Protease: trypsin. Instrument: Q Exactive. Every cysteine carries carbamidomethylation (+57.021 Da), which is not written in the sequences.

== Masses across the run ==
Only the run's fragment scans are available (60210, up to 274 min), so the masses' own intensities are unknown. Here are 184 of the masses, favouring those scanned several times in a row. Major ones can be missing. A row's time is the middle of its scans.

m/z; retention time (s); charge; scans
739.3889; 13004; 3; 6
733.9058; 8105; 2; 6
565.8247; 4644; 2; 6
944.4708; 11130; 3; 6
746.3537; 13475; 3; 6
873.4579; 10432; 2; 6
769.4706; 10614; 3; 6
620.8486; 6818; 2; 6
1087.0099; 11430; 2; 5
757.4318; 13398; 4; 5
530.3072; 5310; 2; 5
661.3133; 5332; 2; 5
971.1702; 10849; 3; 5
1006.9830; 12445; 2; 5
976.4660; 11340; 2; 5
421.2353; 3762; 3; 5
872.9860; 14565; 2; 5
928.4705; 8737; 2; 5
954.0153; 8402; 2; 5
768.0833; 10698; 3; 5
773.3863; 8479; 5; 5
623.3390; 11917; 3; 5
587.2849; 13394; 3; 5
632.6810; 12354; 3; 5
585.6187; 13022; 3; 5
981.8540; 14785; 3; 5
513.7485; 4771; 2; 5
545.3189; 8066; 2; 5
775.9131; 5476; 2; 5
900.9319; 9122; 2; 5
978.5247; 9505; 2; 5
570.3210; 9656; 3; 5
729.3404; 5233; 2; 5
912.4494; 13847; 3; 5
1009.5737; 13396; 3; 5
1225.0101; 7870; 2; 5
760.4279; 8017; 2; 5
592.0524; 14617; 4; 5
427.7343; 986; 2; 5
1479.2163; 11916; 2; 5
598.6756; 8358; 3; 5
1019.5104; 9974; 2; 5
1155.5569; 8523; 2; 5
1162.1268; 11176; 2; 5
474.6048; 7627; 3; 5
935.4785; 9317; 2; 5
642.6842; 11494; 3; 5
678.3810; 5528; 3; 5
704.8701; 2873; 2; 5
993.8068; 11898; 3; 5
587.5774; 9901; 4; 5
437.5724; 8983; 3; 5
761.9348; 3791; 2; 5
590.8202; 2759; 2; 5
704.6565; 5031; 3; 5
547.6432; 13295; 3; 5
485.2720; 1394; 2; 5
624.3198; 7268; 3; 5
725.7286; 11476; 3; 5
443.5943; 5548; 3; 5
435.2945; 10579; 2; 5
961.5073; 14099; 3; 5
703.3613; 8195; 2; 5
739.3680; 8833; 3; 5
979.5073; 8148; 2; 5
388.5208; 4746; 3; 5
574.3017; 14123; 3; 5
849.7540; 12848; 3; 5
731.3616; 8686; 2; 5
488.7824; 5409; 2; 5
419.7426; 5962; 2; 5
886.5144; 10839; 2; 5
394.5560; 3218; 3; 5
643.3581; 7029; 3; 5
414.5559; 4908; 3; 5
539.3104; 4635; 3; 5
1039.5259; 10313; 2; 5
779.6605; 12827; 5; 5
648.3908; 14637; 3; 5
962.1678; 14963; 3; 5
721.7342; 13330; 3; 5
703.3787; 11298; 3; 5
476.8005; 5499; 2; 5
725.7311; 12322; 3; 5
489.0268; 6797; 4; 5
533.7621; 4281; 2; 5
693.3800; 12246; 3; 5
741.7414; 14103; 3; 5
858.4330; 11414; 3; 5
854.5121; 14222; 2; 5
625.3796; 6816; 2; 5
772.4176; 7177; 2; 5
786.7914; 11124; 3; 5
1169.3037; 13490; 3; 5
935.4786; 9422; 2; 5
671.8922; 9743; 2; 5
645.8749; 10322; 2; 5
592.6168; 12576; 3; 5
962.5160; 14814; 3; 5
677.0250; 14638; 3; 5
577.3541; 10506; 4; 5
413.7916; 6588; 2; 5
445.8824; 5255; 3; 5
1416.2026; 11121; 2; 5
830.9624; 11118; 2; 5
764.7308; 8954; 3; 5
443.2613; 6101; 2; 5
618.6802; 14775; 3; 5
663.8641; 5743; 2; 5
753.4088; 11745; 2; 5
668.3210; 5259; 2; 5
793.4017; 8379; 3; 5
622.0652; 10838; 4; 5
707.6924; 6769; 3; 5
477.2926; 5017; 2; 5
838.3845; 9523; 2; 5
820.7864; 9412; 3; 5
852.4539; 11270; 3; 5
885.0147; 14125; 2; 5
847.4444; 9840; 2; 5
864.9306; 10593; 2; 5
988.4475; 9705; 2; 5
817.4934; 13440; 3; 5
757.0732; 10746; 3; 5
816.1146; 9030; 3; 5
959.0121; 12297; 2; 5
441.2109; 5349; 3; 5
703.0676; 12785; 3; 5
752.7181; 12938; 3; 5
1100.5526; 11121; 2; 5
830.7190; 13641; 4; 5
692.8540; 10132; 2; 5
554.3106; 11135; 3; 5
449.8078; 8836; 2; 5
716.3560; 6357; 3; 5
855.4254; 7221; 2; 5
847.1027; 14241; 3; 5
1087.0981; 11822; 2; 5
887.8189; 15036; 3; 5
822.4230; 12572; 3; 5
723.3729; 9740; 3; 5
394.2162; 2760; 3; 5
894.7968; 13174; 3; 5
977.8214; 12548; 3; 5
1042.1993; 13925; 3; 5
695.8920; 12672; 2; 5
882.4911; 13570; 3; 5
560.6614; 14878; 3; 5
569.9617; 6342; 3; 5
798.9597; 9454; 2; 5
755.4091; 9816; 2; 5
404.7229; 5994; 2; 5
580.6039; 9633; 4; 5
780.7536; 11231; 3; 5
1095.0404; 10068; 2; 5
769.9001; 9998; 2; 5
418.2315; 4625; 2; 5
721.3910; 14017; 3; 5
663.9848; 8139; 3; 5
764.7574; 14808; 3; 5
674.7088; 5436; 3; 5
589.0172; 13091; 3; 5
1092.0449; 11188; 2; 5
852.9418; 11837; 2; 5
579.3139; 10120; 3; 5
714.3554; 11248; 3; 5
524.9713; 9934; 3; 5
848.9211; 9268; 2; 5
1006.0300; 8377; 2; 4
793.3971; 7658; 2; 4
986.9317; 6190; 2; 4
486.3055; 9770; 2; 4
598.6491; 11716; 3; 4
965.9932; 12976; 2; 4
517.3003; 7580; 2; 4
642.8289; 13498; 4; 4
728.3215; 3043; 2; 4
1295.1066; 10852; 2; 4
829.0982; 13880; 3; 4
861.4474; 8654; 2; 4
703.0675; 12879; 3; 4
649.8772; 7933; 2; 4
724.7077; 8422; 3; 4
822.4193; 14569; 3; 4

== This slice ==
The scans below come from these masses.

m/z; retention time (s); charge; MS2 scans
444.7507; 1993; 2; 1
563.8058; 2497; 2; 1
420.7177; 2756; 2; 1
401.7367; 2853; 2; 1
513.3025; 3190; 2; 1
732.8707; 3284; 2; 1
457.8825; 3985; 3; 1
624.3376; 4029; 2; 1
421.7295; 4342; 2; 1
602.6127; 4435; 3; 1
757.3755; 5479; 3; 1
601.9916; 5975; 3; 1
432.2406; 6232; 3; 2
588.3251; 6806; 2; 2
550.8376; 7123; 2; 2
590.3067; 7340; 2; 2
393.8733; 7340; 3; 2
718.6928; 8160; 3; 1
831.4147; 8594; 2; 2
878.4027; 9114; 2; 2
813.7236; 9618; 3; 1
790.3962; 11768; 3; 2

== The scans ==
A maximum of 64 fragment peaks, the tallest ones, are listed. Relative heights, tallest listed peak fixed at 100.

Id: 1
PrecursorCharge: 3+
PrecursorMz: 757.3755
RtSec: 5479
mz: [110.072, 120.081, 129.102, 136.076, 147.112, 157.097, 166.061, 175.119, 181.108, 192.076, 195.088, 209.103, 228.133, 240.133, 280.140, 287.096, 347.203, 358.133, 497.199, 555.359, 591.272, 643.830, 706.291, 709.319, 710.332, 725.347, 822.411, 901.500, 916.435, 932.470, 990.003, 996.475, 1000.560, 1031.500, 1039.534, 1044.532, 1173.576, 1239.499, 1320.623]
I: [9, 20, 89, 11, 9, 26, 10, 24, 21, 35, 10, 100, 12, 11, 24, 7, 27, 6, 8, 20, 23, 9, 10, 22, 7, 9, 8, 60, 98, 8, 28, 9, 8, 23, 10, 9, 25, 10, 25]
Assignment: AHAESVNLQFEKPLDEDTAR (confidence 99%)
Identified fragments: H immonium 110.07, F immonium 120.08, y1 175.12, a2 181.11, b2 209.10, int. NL 228.13, b3 280.14, y3 347.20, y5 591.27, y6 706.29, b7 709.32, b8 822.41, y8 916.44, b9-H2O 932.47, y18++ 1031.50, y9 1044.53, y10 1173.58, y11 1320.62

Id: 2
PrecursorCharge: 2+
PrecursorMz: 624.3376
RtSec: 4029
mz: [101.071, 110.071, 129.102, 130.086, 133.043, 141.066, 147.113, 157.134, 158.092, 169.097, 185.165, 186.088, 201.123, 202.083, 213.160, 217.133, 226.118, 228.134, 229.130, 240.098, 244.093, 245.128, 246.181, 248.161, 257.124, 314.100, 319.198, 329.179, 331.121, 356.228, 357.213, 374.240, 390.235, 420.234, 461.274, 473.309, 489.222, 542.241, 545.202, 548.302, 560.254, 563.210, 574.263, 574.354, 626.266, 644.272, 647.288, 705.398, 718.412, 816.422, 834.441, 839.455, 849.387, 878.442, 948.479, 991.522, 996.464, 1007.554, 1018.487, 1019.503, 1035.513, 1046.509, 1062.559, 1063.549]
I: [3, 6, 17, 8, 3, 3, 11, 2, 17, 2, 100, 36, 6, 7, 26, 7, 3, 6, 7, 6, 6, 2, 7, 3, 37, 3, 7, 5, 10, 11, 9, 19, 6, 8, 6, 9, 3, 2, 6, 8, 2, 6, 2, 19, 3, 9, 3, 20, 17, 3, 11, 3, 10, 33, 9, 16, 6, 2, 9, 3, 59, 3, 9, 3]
Assignment: VISNEMTVQVK (confidence 99%)
Identified fragments: Q immonium 101.07, y1-H2O 129.10, y1-NH3 130.09, y1 147.11, a2 185.17, int. IS 201.12, int. SN 202.08, b2 213.16, int. VQ 228.13, int. NE 244.09, y2 246.18, y3-H2O 356.23, y3-NH3 357.21, y3 374.24, y4 473.31, y5 574.35, y6 705.40, y7-H2O 816.42, y7 834.44, y8 948.48, y9-NH3 1018.49, y9 1035.51

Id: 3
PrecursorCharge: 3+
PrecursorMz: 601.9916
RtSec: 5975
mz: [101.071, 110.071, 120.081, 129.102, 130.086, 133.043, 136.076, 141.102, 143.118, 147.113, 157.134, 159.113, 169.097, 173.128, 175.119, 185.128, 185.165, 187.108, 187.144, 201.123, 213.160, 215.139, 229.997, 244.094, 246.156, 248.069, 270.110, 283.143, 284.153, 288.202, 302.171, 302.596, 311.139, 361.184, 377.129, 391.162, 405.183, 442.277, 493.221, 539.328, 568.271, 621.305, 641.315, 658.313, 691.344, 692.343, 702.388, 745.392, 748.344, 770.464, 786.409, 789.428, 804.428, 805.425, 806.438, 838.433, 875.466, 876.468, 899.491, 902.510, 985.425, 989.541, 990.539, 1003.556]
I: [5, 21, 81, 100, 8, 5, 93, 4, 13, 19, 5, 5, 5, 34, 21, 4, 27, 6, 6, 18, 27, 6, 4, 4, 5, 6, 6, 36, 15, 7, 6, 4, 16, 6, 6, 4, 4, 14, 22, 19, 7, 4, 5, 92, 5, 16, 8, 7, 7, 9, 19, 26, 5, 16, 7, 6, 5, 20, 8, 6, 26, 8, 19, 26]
Assignment: KSVSINEFLKPAEGER (confidence 90%)
Identified fragments: F immonium 120.08, y1 175.12, y3 361.18, int. NEF 391.16, y6 658.31, y13++ 745.39, y7 786.41, y15++ 838.43, y8 899.49

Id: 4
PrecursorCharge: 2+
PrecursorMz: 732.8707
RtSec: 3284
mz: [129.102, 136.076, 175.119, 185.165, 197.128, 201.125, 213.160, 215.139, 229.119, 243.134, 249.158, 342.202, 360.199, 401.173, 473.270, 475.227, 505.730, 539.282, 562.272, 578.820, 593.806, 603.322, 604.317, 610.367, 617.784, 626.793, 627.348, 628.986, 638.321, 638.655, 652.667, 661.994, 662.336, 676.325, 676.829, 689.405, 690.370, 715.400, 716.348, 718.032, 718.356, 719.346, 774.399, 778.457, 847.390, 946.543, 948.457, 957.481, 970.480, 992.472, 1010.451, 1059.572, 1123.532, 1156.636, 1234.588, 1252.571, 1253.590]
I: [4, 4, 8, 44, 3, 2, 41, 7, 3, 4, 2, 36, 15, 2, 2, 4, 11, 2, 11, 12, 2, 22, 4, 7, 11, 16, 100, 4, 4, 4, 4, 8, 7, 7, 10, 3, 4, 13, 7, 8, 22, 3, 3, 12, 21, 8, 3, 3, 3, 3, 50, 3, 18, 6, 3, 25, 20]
Assignment: LVEIYEDKDNAR (confidence 99%)
Identified fragments: Y immonium 136.08, y1 175.12, a2 185.17, int. VE-CO 201.13, b2 213.16, int. EI-CO 215.14, int. VE 229.12, int. EI 243.13, b3 342.20, y3 360.20, y4 475.23, y8++ 505.73, y9++ 562.27, y5 603.32, y10-H2O++ 617.78, y10++ 626.79, y11++ 676.33, y11++ isotope 676.83, y7 847.39, y8 1010.45, y9 1123.53, y10 1252.57

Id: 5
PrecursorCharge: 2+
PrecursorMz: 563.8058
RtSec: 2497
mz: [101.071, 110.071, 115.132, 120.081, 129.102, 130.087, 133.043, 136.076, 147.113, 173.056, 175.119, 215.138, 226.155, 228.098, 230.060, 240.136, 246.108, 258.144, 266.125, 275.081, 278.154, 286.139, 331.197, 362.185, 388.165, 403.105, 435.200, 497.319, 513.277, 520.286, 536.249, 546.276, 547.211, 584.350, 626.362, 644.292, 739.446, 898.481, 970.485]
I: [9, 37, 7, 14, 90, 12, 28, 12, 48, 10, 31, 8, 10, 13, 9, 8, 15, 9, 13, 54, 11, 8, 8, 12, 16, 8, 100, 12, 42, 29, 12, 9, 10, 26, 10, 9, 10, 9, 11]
Assignment: CNLLIHQTK (confidence 90%)
Identified fragments: Q immonium 101.07, H immonium 110.07, y1-H2O 129.10, y1-NH3 130.09, a1 133.04, y1 147.11, b2 275.08, b3 388.17, y4 513.28, y5 626.36, y6 739.45

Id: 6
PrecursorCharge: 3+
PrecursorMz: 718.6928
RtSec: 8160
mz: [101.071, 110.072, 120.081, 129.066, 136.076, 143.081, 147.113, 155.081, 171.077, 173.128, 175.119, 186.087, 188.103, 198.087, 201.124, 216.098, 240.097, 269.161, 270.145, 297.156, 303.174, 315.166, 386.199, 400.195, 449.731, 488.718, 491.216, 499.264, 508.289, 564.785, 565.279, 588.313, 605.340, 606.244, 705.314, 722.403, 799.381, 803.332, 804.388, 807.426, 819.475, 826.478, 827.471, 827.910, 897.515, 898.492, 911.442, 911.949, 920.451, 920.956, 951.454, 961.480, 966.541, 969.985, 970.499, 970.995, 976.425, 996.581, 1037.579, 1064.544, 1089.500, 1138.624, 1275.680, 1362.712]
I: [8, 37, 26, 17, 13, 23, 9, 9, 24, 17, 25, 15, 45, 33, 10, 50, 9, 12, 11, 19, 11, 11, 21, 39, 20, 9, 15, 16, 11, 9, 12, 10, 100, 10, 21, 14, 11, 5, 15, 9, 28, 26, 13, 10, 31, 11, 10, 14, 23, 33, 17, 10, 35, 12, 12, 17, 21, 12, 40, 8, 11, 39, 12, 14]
Assignment: NTVGQYESHTAFTLPGLYR (confidence 99%)
Identified fragments: Q immonium 101.07, H immonium 110.07, F immonium 120.08, Y immonium 136.08, int. PG 155.08, int. TV-CO 173.13, y1 175.12, int. GQ 186.09, a2 188.10, b2-H2O 198.09, int. TV 201.12, b2 216.10, b3-H2O 297.16, y5++ 303.17, b3 315.17, y4 508.29, y5-NH3 588.31, y5 605.34, y7 819.48, y14++ 827.91, y16-H2O++ 911.44, y16-NH3++ 911.95, y16++ 920.45, y16++ isotope 920.96, y17-NH3++ 961.48, y8 966.54, y17++ 969.99, y9 1037.58, y10 1138.62, y11 1275.68, y12 1362.71

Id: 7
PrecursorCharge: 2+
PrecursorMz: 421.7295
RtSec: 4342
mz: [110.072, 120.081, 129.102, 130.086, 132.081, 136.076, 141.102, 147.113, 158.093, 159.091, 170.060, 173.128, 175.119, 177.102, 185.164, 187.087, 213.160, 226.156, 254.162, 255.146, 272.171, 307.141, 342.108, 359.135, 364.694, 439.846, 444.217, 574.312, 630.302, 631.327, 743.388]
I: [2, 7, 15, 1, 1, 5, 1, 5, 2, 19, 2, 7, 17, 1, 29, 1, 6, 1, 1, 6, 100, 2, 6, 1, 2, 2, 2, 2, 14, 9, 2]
Assignment: VLWGDPR (confidence 99%)
Identified fragments: y1-NH3 158.09, W immonium 159.09, y1 175.12, a2 185.16, b2 213.16, y2-H2O 254.16, y2-NH3 255.15, y2 272.17, y5-NH3++ 307.14, int. WGD 359.14, y4 444.22, y5 630.30, y6 743.39

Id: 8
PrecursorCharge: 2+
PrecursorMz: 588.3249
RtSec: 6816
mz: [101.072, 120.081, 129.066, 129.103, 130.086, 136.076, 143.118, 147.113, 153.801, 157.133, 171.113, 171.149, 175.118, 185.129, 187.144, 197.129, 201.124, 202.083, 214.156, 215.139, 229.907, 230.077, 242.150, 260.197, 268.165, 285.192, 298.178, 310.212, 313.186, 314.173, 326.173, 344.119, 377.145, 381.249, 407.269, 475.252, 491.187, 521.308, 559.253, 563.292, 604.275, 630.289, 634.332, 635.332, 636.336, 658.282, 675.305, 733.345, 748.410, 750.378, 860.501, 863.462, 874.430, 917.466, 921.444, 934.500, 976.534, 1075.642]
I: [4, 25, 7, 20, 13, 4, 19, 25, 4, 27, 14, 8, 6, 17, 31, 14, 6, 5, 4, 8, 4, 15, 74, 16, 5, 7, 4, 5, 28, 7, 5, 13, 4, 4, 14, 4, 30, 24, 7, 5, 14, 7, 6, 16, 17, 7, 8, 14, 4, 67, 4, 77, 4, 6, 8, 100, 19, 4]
Assignment: not identified

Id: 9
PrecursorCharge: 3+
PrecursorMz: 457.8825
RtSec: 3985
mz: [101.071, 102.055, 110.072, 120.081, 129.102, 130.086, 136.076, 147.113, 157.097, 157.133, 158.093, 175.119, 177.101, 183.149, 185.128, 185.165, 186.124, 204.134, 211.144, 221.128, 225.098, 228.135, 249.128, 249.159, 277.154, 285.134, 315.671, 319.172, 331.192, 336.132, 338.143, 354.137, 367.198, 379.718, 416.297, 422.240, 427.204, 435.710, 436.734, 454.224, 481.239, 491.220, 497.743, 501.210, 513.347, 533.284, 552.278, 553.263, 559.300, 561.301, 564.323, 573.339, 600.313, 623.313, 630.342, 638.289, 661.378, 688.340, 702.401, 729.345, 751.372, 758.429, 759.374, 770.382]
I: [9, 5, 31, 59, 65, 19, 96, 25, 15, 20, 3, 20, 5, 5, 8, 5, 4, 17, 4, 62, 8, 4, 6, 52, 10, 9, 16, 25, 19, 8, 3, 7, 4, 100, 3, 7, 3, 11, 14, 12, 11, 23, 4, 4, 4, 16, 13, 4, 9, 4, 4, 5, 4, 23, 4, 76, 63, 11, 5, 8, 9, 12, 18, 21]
Assignment: TFESHFAAGGYGK (confidence 99%)
Identified fragments: E immonium 102.06, H immonium 110.07, F immonium 120.08, y1-H2O 129.10, y1-NH3 130.09, Y immonium 136.08, y1 147.11, y2-H2O 186.12, y2 204.13, a2 221.13, b2 249.13, y3 367.20, y9++ 454.22, y5 481.24, y10++ 497.74, int. FESH 501.21, y6 552.28, y11-H2O++ 553.26, y7 623.31, y8 770.38

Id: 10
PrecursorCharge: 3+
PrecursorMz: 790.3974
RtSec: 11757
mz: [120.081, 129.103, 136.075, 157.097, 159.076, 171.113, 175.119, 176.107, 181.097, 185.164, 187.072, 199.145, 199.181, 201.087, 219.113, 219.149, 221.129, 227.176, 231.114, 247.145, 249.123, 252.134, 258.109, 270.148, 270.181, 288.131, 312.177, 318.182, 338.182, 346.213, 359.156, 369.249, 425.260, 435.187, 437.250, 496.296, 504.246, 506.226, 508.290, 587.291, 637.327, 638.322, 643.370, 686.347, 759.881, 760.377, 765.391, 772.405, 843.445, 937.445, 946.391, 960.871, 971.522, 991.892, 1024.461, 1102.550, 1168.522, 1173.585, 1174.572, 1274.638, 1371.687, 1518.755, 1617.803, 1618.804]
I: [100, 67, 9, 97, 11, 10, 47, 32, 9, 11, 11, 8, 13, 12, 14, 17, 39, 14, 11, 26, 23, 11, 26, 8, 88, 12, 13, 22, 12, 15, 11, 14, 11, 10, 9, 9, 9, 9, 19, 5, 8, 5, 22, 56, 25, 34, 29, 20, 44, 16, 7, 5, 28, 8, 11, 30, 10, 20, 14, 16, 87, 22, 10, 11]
Assignment: unassigned

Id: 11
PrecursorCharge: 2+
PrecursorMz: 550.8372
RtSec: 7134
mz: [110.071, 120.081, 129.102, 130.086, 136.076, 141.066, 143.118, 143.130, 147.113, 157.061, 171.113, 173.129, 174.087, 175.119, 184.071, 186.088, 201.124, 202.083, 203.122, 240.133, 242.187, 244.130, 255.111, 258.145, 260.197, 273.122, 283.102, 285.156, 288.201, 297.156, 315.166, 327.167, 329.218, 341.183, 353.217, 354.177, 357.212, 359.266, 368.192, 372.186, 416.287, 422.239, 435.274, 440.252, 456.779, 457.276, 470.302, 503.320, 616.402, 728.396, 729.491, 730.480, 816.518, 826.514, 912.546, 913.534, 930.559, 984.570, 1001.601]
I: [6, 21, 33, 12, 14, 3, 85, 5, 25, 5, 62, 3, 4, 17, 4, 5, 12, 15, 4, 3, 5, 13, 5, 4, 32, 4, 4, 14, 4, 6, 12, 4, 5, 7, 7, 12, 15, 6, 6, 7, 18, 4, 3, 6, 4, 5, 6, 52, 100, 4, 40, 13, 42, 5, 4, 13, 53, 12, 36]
Assignment: VANSILSGVLK (confidence 99%)
Identified fragments: y1-H2O 129.10, y1-NH3 130.09, a2 143.12, y1 147.11, b2 171.11, int. SI-CO 173.13, int. NS-CO 174.09, int. NS-H2O 184.07, int. AN 186.09, int. SI 201.12, int. NS 202.08, int. LSG-H2O 240.13, y2-H2O 242.19, int. SGV 244.13, int. ANS-H2O 255.11, int. LSG 258.15, y2 260.20, int. ANS 273.12, b3 285.16, int. NSI-H2O 297.16, int. NSI 315.17, b4-H2O 354.18, int. LSGV 357.21, y3 359.27, b4 372.19, y4 416.29, y9-H2O++ 456.78, y9-NH3++ 457.28, y5 503.32, y6 616.40, y7 729.49, y8 816.52, y9-H2O 912.55, y9-NH3 913.53, y9 930.56, y10-NH3 984.57, y10 1001.60

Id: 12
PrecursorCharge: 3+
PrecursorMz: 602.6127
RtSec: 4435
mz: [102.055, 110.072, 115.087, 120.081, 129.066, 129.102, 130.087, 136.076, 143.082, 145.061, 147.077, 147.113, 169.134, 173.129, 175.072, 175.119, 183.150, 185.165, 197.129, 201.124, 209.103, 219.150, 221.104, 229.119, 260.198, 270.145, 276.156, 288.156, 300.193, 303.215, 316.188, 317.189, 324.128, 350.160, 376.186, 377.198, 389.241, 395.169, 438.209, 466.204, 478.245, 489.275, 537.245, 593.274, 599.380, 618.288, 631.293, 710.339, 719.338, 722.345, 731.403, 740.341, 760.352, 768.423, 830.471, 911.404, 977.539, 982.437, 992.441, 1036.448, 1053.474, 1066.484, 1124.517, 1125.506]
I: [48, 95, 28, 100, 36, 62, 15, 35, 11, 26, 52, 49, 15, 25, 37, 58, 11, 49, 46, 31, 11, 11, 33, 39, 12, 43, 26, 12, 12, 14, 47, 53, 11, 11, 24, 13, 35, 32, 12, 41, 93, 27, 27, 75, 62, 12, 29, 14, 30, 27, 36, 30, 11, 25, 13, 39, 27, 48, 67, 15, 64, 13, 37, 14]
Assignment: SSLAGEHAAAGNFDTAMR (confidence 99%)
Identified fragments: E immonium 102.06, H immonium 110.07, F immonium 120.08, a2 147.08, b2 175.07, y1 175.12, b3-H2O 270.15, b3 288.16, int. GEH 324.13, y3 377.20, int. AGEH 395.17, y4 478.25, y5 593.27, y12++ 631.29, y6 740.34, y8 911.40, y9 982.44, y10-NH3 1036.45, y10 1053.47, b12 1066.48, y11 1124.52

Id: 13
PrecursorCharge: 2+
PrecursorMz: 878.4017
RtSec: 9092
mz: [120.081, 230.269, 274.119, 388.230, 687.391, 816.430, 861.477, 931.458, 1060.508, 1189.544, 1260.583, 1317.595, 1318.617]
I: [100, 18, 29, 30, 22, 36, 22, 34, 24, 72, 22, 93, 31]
Assignment: FSGFGAEEDEWINVR (confidence 99%)
Identified fragments: F immonium 120.08, b3-H2O 274.12, y3 388.23, y5 687.39, y6 816.43, y7 931.46, y8 1060.51, y9 1189.54, y10 1260.58, y11 1317.60

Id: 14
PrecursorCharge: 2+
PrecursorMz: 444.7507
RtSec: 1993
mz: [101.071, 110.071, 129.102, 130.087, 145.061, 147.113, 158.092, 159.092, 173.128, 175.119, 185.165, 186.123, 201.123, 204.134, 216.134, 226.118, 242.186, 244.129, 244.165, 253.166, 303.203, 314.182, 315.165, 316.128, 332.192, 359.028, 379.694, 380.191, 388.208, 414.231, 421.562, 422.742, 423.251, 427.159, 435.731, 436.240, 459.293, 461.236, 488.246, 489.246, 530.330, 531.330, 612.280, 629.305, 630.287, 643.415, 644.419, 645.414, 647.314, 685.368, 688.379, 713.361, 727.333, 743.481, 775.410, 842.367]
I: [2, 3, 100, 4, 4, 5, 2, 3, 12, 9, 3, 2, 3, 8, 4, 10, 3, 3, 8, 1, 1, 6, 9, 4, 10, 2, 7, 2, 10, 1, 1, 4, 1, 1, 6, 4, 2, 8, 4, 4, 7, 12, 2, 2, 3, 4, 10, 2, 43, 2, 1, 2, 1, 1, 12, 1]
Assignment: IKWEQGK (confidence 99%)
Identified fragments: Q immonium 101.07, y1-H2O 129.10, y1-NH3 130.09, y1 147.11, W immonium 159.09, y2-H2O 186.12, y2 204.13, b2 242.19, y3-H2O 314.18, y3-NH3 315.17, y3 332.19, y6-NH3++ 379.69, y6++ 388.21, p-NH3++ 436.24, y4 461.24, y5-H2O 629.31, y5-NH3 630.29, y5 647.31, b5 685.37, y6 775.41

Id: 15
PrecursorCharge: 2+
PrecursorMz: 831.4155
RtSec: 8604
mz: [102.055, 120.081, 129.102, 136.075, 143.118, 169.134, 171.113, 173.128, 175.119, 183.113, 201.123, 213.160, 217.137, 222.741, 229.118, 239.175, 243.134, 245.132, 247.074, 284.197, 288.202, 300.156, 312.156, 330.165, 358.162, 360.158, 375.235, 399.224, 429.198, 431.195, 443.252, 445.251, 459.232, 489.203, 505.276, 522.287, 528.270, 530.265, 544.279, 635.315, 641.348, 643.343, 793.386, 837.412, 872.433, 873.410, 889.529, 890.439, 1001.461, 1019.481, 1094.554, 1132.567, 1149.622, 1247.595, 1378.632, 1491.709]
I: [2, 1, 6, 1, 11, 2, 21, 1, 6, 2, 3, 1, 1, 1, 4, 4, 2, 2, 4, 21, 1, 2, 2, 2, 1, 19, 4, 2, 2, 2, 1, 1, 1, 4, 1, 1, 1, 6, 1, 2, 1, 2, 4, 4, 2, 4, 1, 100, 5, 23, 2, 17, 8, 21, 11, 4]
Assignment: unassigned

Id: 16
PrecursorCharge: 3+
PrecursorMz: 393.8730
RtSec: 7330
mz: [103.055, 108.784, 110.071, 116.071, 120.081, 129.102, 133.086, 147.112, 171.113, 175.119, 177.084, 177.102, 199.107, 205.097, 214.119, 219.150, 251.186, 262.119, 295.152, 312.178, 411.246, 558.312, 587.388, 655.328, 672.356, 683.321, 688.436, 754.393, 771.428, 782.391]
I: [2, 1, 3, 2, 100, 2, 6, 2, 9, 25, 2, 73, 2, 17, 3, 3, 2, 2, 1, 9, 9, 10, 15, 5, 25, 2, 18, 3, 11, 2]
Assignment: GFGFVNFVHR (confidence 99%)
Identified fragments: H immonium 110.07, F immonium 120.08, y1 175.12, a2 177.10, b2 205.10, int. VN 214.12, b3 262.12, y2-NH3 295.15, y2 312.18, y3 411.25, y4 558.31, y5-NH3 655.33, y5 672.36, y6-NH3 754.39, y6 771.43

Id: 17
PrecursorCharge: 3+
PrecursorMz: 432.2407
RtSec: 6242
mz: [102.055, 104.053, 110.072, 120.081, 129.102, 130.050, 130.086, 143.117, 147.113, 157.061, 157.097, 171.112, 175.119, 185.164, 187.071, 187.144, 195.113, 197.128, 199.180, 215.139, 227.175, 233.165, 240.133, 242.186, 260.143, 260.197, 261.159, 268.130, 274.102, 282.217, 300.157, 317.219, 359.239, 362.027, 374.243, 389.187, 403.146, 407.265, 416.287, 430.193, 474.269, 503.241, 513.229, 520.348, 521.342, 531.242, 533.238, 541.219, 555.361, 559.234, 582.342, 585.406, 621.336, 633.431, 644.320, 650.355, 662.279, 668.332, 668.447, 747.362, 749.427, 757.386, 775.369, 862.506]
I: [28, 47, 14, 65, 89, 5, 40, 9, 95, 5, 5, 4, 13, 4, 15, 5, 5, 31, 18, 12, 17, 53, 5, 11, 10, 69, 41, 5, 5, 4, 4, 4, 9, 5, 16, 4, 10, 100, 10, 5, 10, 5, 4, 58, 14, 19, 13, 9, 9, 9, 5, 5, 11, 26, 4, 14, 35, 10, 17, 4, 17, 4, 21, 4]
Assignment: MKESGELIFLK (confidence 99%)
Identified fragments: E immonium 102.06, M immonium 104.05, F immonium 120.08, y1-H2O 129.10, y1-NH3 130.09, y1 147.11, int. GE 187.07, int. LI-CO 199.18, int. LI 227.18, int. IF-CO 233.17, y2-H2O 242.19, b2 260.14, y2 260.20, int. IF 261.16, int. ESG 274.10, int. GEL 300.16, y5++ 317.22, int. LIF 374.24, b3 389.19, int. ESGE 403.15, y3 407.27, y4 520.35, b5 533.24, y10++ 582.34, y5 633.43, b6 662.28, b7 775.37

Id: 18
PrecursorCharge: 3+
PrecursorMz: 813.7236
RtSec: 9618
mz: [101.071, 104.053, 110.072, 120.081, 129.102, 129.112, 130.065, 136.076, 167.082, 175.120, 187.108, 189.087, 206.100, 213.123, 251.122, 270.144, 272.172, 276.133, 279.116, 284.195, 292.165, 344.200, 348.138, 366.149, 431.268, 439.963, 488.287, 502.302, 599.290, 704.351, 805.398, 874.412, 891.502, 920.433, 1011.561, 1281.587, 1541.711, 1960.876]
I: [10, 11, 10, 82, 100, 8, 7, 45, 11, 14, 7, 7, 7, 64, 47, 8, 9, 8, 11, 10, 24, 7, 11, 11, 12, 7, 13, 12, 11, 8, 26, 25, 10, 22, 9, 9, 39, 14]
Assignment: MFSVAAYKPYFDVDTSDVVER (confidence 90%)
Identified fragments: M immonium 104.05, F immonium 120.08, R immonium 129.11, Y immonium 136.08, y1 175.12, int. SV 187.11, int. TS 189.09, a2 251.12, b2 279.12, int. YK 292.17, b3-H2O 348.14, b3 366.15, y4 502.30, y6 704.35, y7 805.40, y8 920.43, y11 1281.59, y13 1541.71

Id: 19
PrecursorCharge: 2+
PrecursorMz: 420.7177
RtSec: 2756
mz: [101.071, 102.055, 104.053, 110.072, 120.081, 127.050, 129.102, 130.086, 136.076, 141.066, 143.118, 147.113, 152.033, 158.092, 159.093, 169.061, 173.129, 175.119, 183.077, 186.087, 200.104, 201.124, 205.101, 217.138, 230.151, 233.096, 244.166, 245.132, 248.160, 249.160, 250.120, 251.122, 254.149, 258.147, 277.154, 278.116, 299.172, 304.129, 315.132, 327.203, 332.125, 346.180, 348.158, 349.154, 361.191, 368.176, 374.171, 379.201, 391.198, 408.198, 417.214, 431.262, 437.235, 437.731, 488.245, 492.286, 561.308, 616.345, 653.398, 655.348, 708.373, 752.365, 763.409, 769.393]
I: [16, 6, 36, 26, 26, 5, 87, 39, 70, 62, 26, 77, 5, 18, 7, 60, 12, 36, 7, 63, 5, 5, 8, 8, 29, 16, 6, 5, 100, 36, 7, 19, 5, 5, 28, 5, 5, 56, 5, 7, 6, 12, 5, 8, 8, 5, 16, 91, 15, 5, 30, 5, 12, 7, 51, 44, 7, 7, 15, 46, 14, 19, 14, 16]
Assignment: ANYLMTK (confidence 99%)
Identified fragments: M immonium 104.05, y1-H2O 129.10, y1-NH3 130.09, Y immonium 136.08, y1 147.11, a2 158.09, b2-NH3 169.06, b2 186.09, int. MT-CO 205.10, int. LM-CO 217.14, y2-H2O 230.15, int. MT 233.10, int. LM 245.13, y2 248.16, int. YL-CO 249.16, int. NY-CO 250.12, int. YL 277.15, int. NY 278.12, b3-NH3 332.13, int. LMT 346.18, b3 349.15, y3-H2O 361.19, y3 379.20, int. NYL 391.20, int. YLM 408.20, y4 492.29, y5 655.35, y6-NH3 752.37, y6 769.39

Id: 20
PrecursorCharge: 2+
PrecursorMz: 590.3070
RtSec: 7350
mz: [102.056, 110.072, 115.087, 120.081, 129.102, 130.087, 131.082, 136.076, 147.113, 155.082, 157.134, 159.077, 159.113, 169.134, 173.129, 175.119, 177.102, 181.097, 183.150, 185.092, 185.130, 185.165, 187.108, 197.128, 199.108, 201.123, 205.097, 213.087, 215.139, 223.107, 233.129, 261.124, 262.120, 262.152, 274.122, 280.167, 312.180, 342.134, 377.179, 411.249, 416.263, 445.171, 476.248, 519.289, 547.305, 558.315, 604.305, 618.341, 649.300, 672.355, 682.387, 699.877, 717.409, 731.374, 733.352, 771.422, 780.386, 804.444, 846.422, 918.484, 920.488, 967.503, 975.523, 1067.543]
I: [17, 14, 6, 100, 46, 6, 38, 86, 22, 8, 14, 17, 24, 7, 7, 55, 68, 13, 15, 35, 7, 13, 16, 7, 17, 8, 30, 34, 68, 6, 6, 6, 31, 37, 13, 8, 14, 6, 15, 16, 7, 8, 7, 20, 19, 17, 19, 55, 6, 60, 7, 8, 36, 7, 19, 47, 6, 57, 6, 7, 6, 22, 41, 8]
The same neutral mass as scan 16, in a different charge state and at about the same time. Shared peaks include scan 16's b2, b3, y1, y2, y3, y4, y5 and y6.
Assignment: GFGFVNFVHR (confidence 99%)
Identified fragments: H immonium 110.07, F immonium 120.08, y1 175.12, a2 177.10, b2 205.10, b3 262.12, y2 312.18, y3 411.25, y4 558.32, y5 672.36, y6 771.42, y7 918.48, y8 975.52

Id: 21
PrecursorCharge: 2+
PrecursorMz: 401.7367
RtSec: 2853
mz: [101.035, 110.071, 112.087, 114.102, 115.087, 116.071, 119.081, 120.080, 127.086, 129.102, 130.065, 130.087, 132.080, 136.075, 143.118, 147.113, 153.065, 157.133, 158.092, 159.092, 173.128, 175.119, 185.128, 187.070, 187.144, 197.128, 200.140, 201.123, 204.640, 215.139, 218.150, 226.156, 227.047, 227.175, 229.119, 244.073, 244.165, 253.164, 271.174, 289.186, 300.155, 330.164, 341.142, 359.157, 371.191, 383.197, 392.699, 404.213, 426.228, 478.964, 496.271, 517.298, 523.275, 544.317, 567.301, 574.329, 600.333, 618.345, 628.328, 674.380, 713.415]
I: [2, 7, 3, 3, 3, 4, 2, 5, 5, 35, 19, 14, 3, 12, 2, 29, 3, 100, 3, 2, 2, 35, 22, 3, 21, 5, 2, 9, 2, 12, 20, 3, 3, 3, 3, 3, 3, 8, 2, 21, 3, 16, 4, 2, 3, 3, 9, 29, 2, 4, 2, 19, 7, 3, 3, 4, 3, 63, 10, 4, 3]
Assignment: ALTLDAAK (confidence 98%)
Identified fragments: y1-H2O 129.10, y1-NH3 130.09, y1 147.11, a2 157.13, b2 185.13, int. DA 187.07, int. LT-CO 187.14, int. LT-H2O 197.13, y2-H2O 200.14, y2-NH3 201.12, int. LT 215.14, y2 218.15, int. LD 229.12, y3-H2O 271.17, y3 289.19, int. LDA 300.16, int. TLD 330.16, int. LDAA 371.19, y4 404.21, b5-H2O 496.27, y5 517.30, y6-H2O 600.33, y6 618.35, y7-H2O 713.42

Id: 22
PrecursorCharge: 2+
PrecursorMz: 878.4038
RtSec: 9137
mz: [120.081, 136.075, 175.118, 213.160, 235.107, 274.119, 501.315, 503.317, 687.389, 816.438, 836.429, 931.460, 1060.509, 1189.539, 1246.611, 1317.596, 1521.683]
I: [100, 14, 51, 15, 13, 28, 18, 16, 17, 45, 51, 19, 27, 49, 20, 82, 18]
The same precursor as scan 13. Recurring here: scan 13's y5, y6, y7, y8, y9 and y11.
Assignment: FSGFGAEEDEWINVR (confidence 99%)
Identified fragments: F immonium 120.08, y1 175.12, b2 235.11, b3-H2O 274.12, y4 501.32, y5 687.39, y6 816.44, y7 931.46, y8 1060.51, y9 1189.54, y11 1317.60, y13 1521.68

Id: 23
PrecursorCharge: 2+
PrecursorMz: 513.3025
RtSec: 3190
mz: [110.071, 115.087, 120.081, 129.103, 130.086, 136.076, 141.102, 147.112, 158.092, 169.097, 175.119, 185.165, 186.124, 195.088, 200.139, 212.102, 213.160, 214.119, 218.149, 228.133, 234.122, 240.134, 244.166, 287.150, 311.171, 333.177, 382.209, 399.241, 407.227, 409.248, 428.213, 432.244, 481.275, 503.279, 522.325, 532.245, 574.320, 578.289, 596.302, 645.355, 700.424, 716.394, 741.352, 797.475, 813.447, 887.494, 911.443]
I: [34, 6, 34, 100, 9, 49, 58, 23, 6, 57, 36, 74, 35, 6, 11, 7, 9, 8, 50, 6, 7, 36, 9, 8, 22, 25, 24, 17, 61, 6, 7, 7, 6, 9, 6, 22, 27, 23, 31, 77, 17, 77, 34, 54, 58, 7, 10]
Assignment: LVPAAAAVDAK (confidence 99%)
Identified fragments: y1-H2O 129.10, y1-NH3 130.09, y1 147.11, a2 185.17, y2-H2O 200.14, b2 213.16, int. AAA 214.12, y2 218.15, int. PAA 240.13, int. PAAA 311.17, y3 333.18, int. PAAAA 382.21, y9++ 407.23, y4 432.24, int. PAAAAV 481.28, y5 503.28, y6 574.32, y7 645.36, y8 716.39, y9 813.45

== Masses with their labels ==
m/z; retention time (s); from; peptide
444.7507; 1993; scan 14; IKWEQGK
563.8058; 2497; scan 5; CNLLIHQTK
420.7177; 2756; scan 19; ANYLMTK
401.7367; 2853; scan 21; ALTLDAAK
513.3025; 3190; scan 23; LVPAAAAVDAK
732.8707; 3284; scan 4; LVEIYEDKDNAR
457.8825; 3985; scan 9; TFESHFAAGGYGK
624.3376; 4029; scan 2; VISNEMTVQVK
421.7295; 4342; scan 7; VLWGDPR
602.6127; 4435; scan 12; SSLAGEHAAAGNFDTAMR
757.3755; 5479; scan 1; AHAESVNLQFEKPLDEDTAR
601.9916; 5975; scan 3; KSVSINEFLKPAEGER
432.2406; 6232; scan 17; MKESGELIFLK
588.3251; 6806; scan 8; unlabelled
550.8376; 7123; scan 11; VANSILSGVLK
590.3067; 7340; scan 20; GFGFVNFVHR
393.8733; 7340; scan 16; GFGFVNFVHR
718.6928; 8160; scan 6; NTVGQYESHTAFTLPGLYR
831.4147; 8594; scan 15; unlabelled
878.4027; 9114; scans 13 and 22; FSGFGAEEDEWINVR
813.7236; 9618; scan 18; MFSVAAYKPYFDVDTSDVVER
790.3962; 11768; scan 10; unlabelled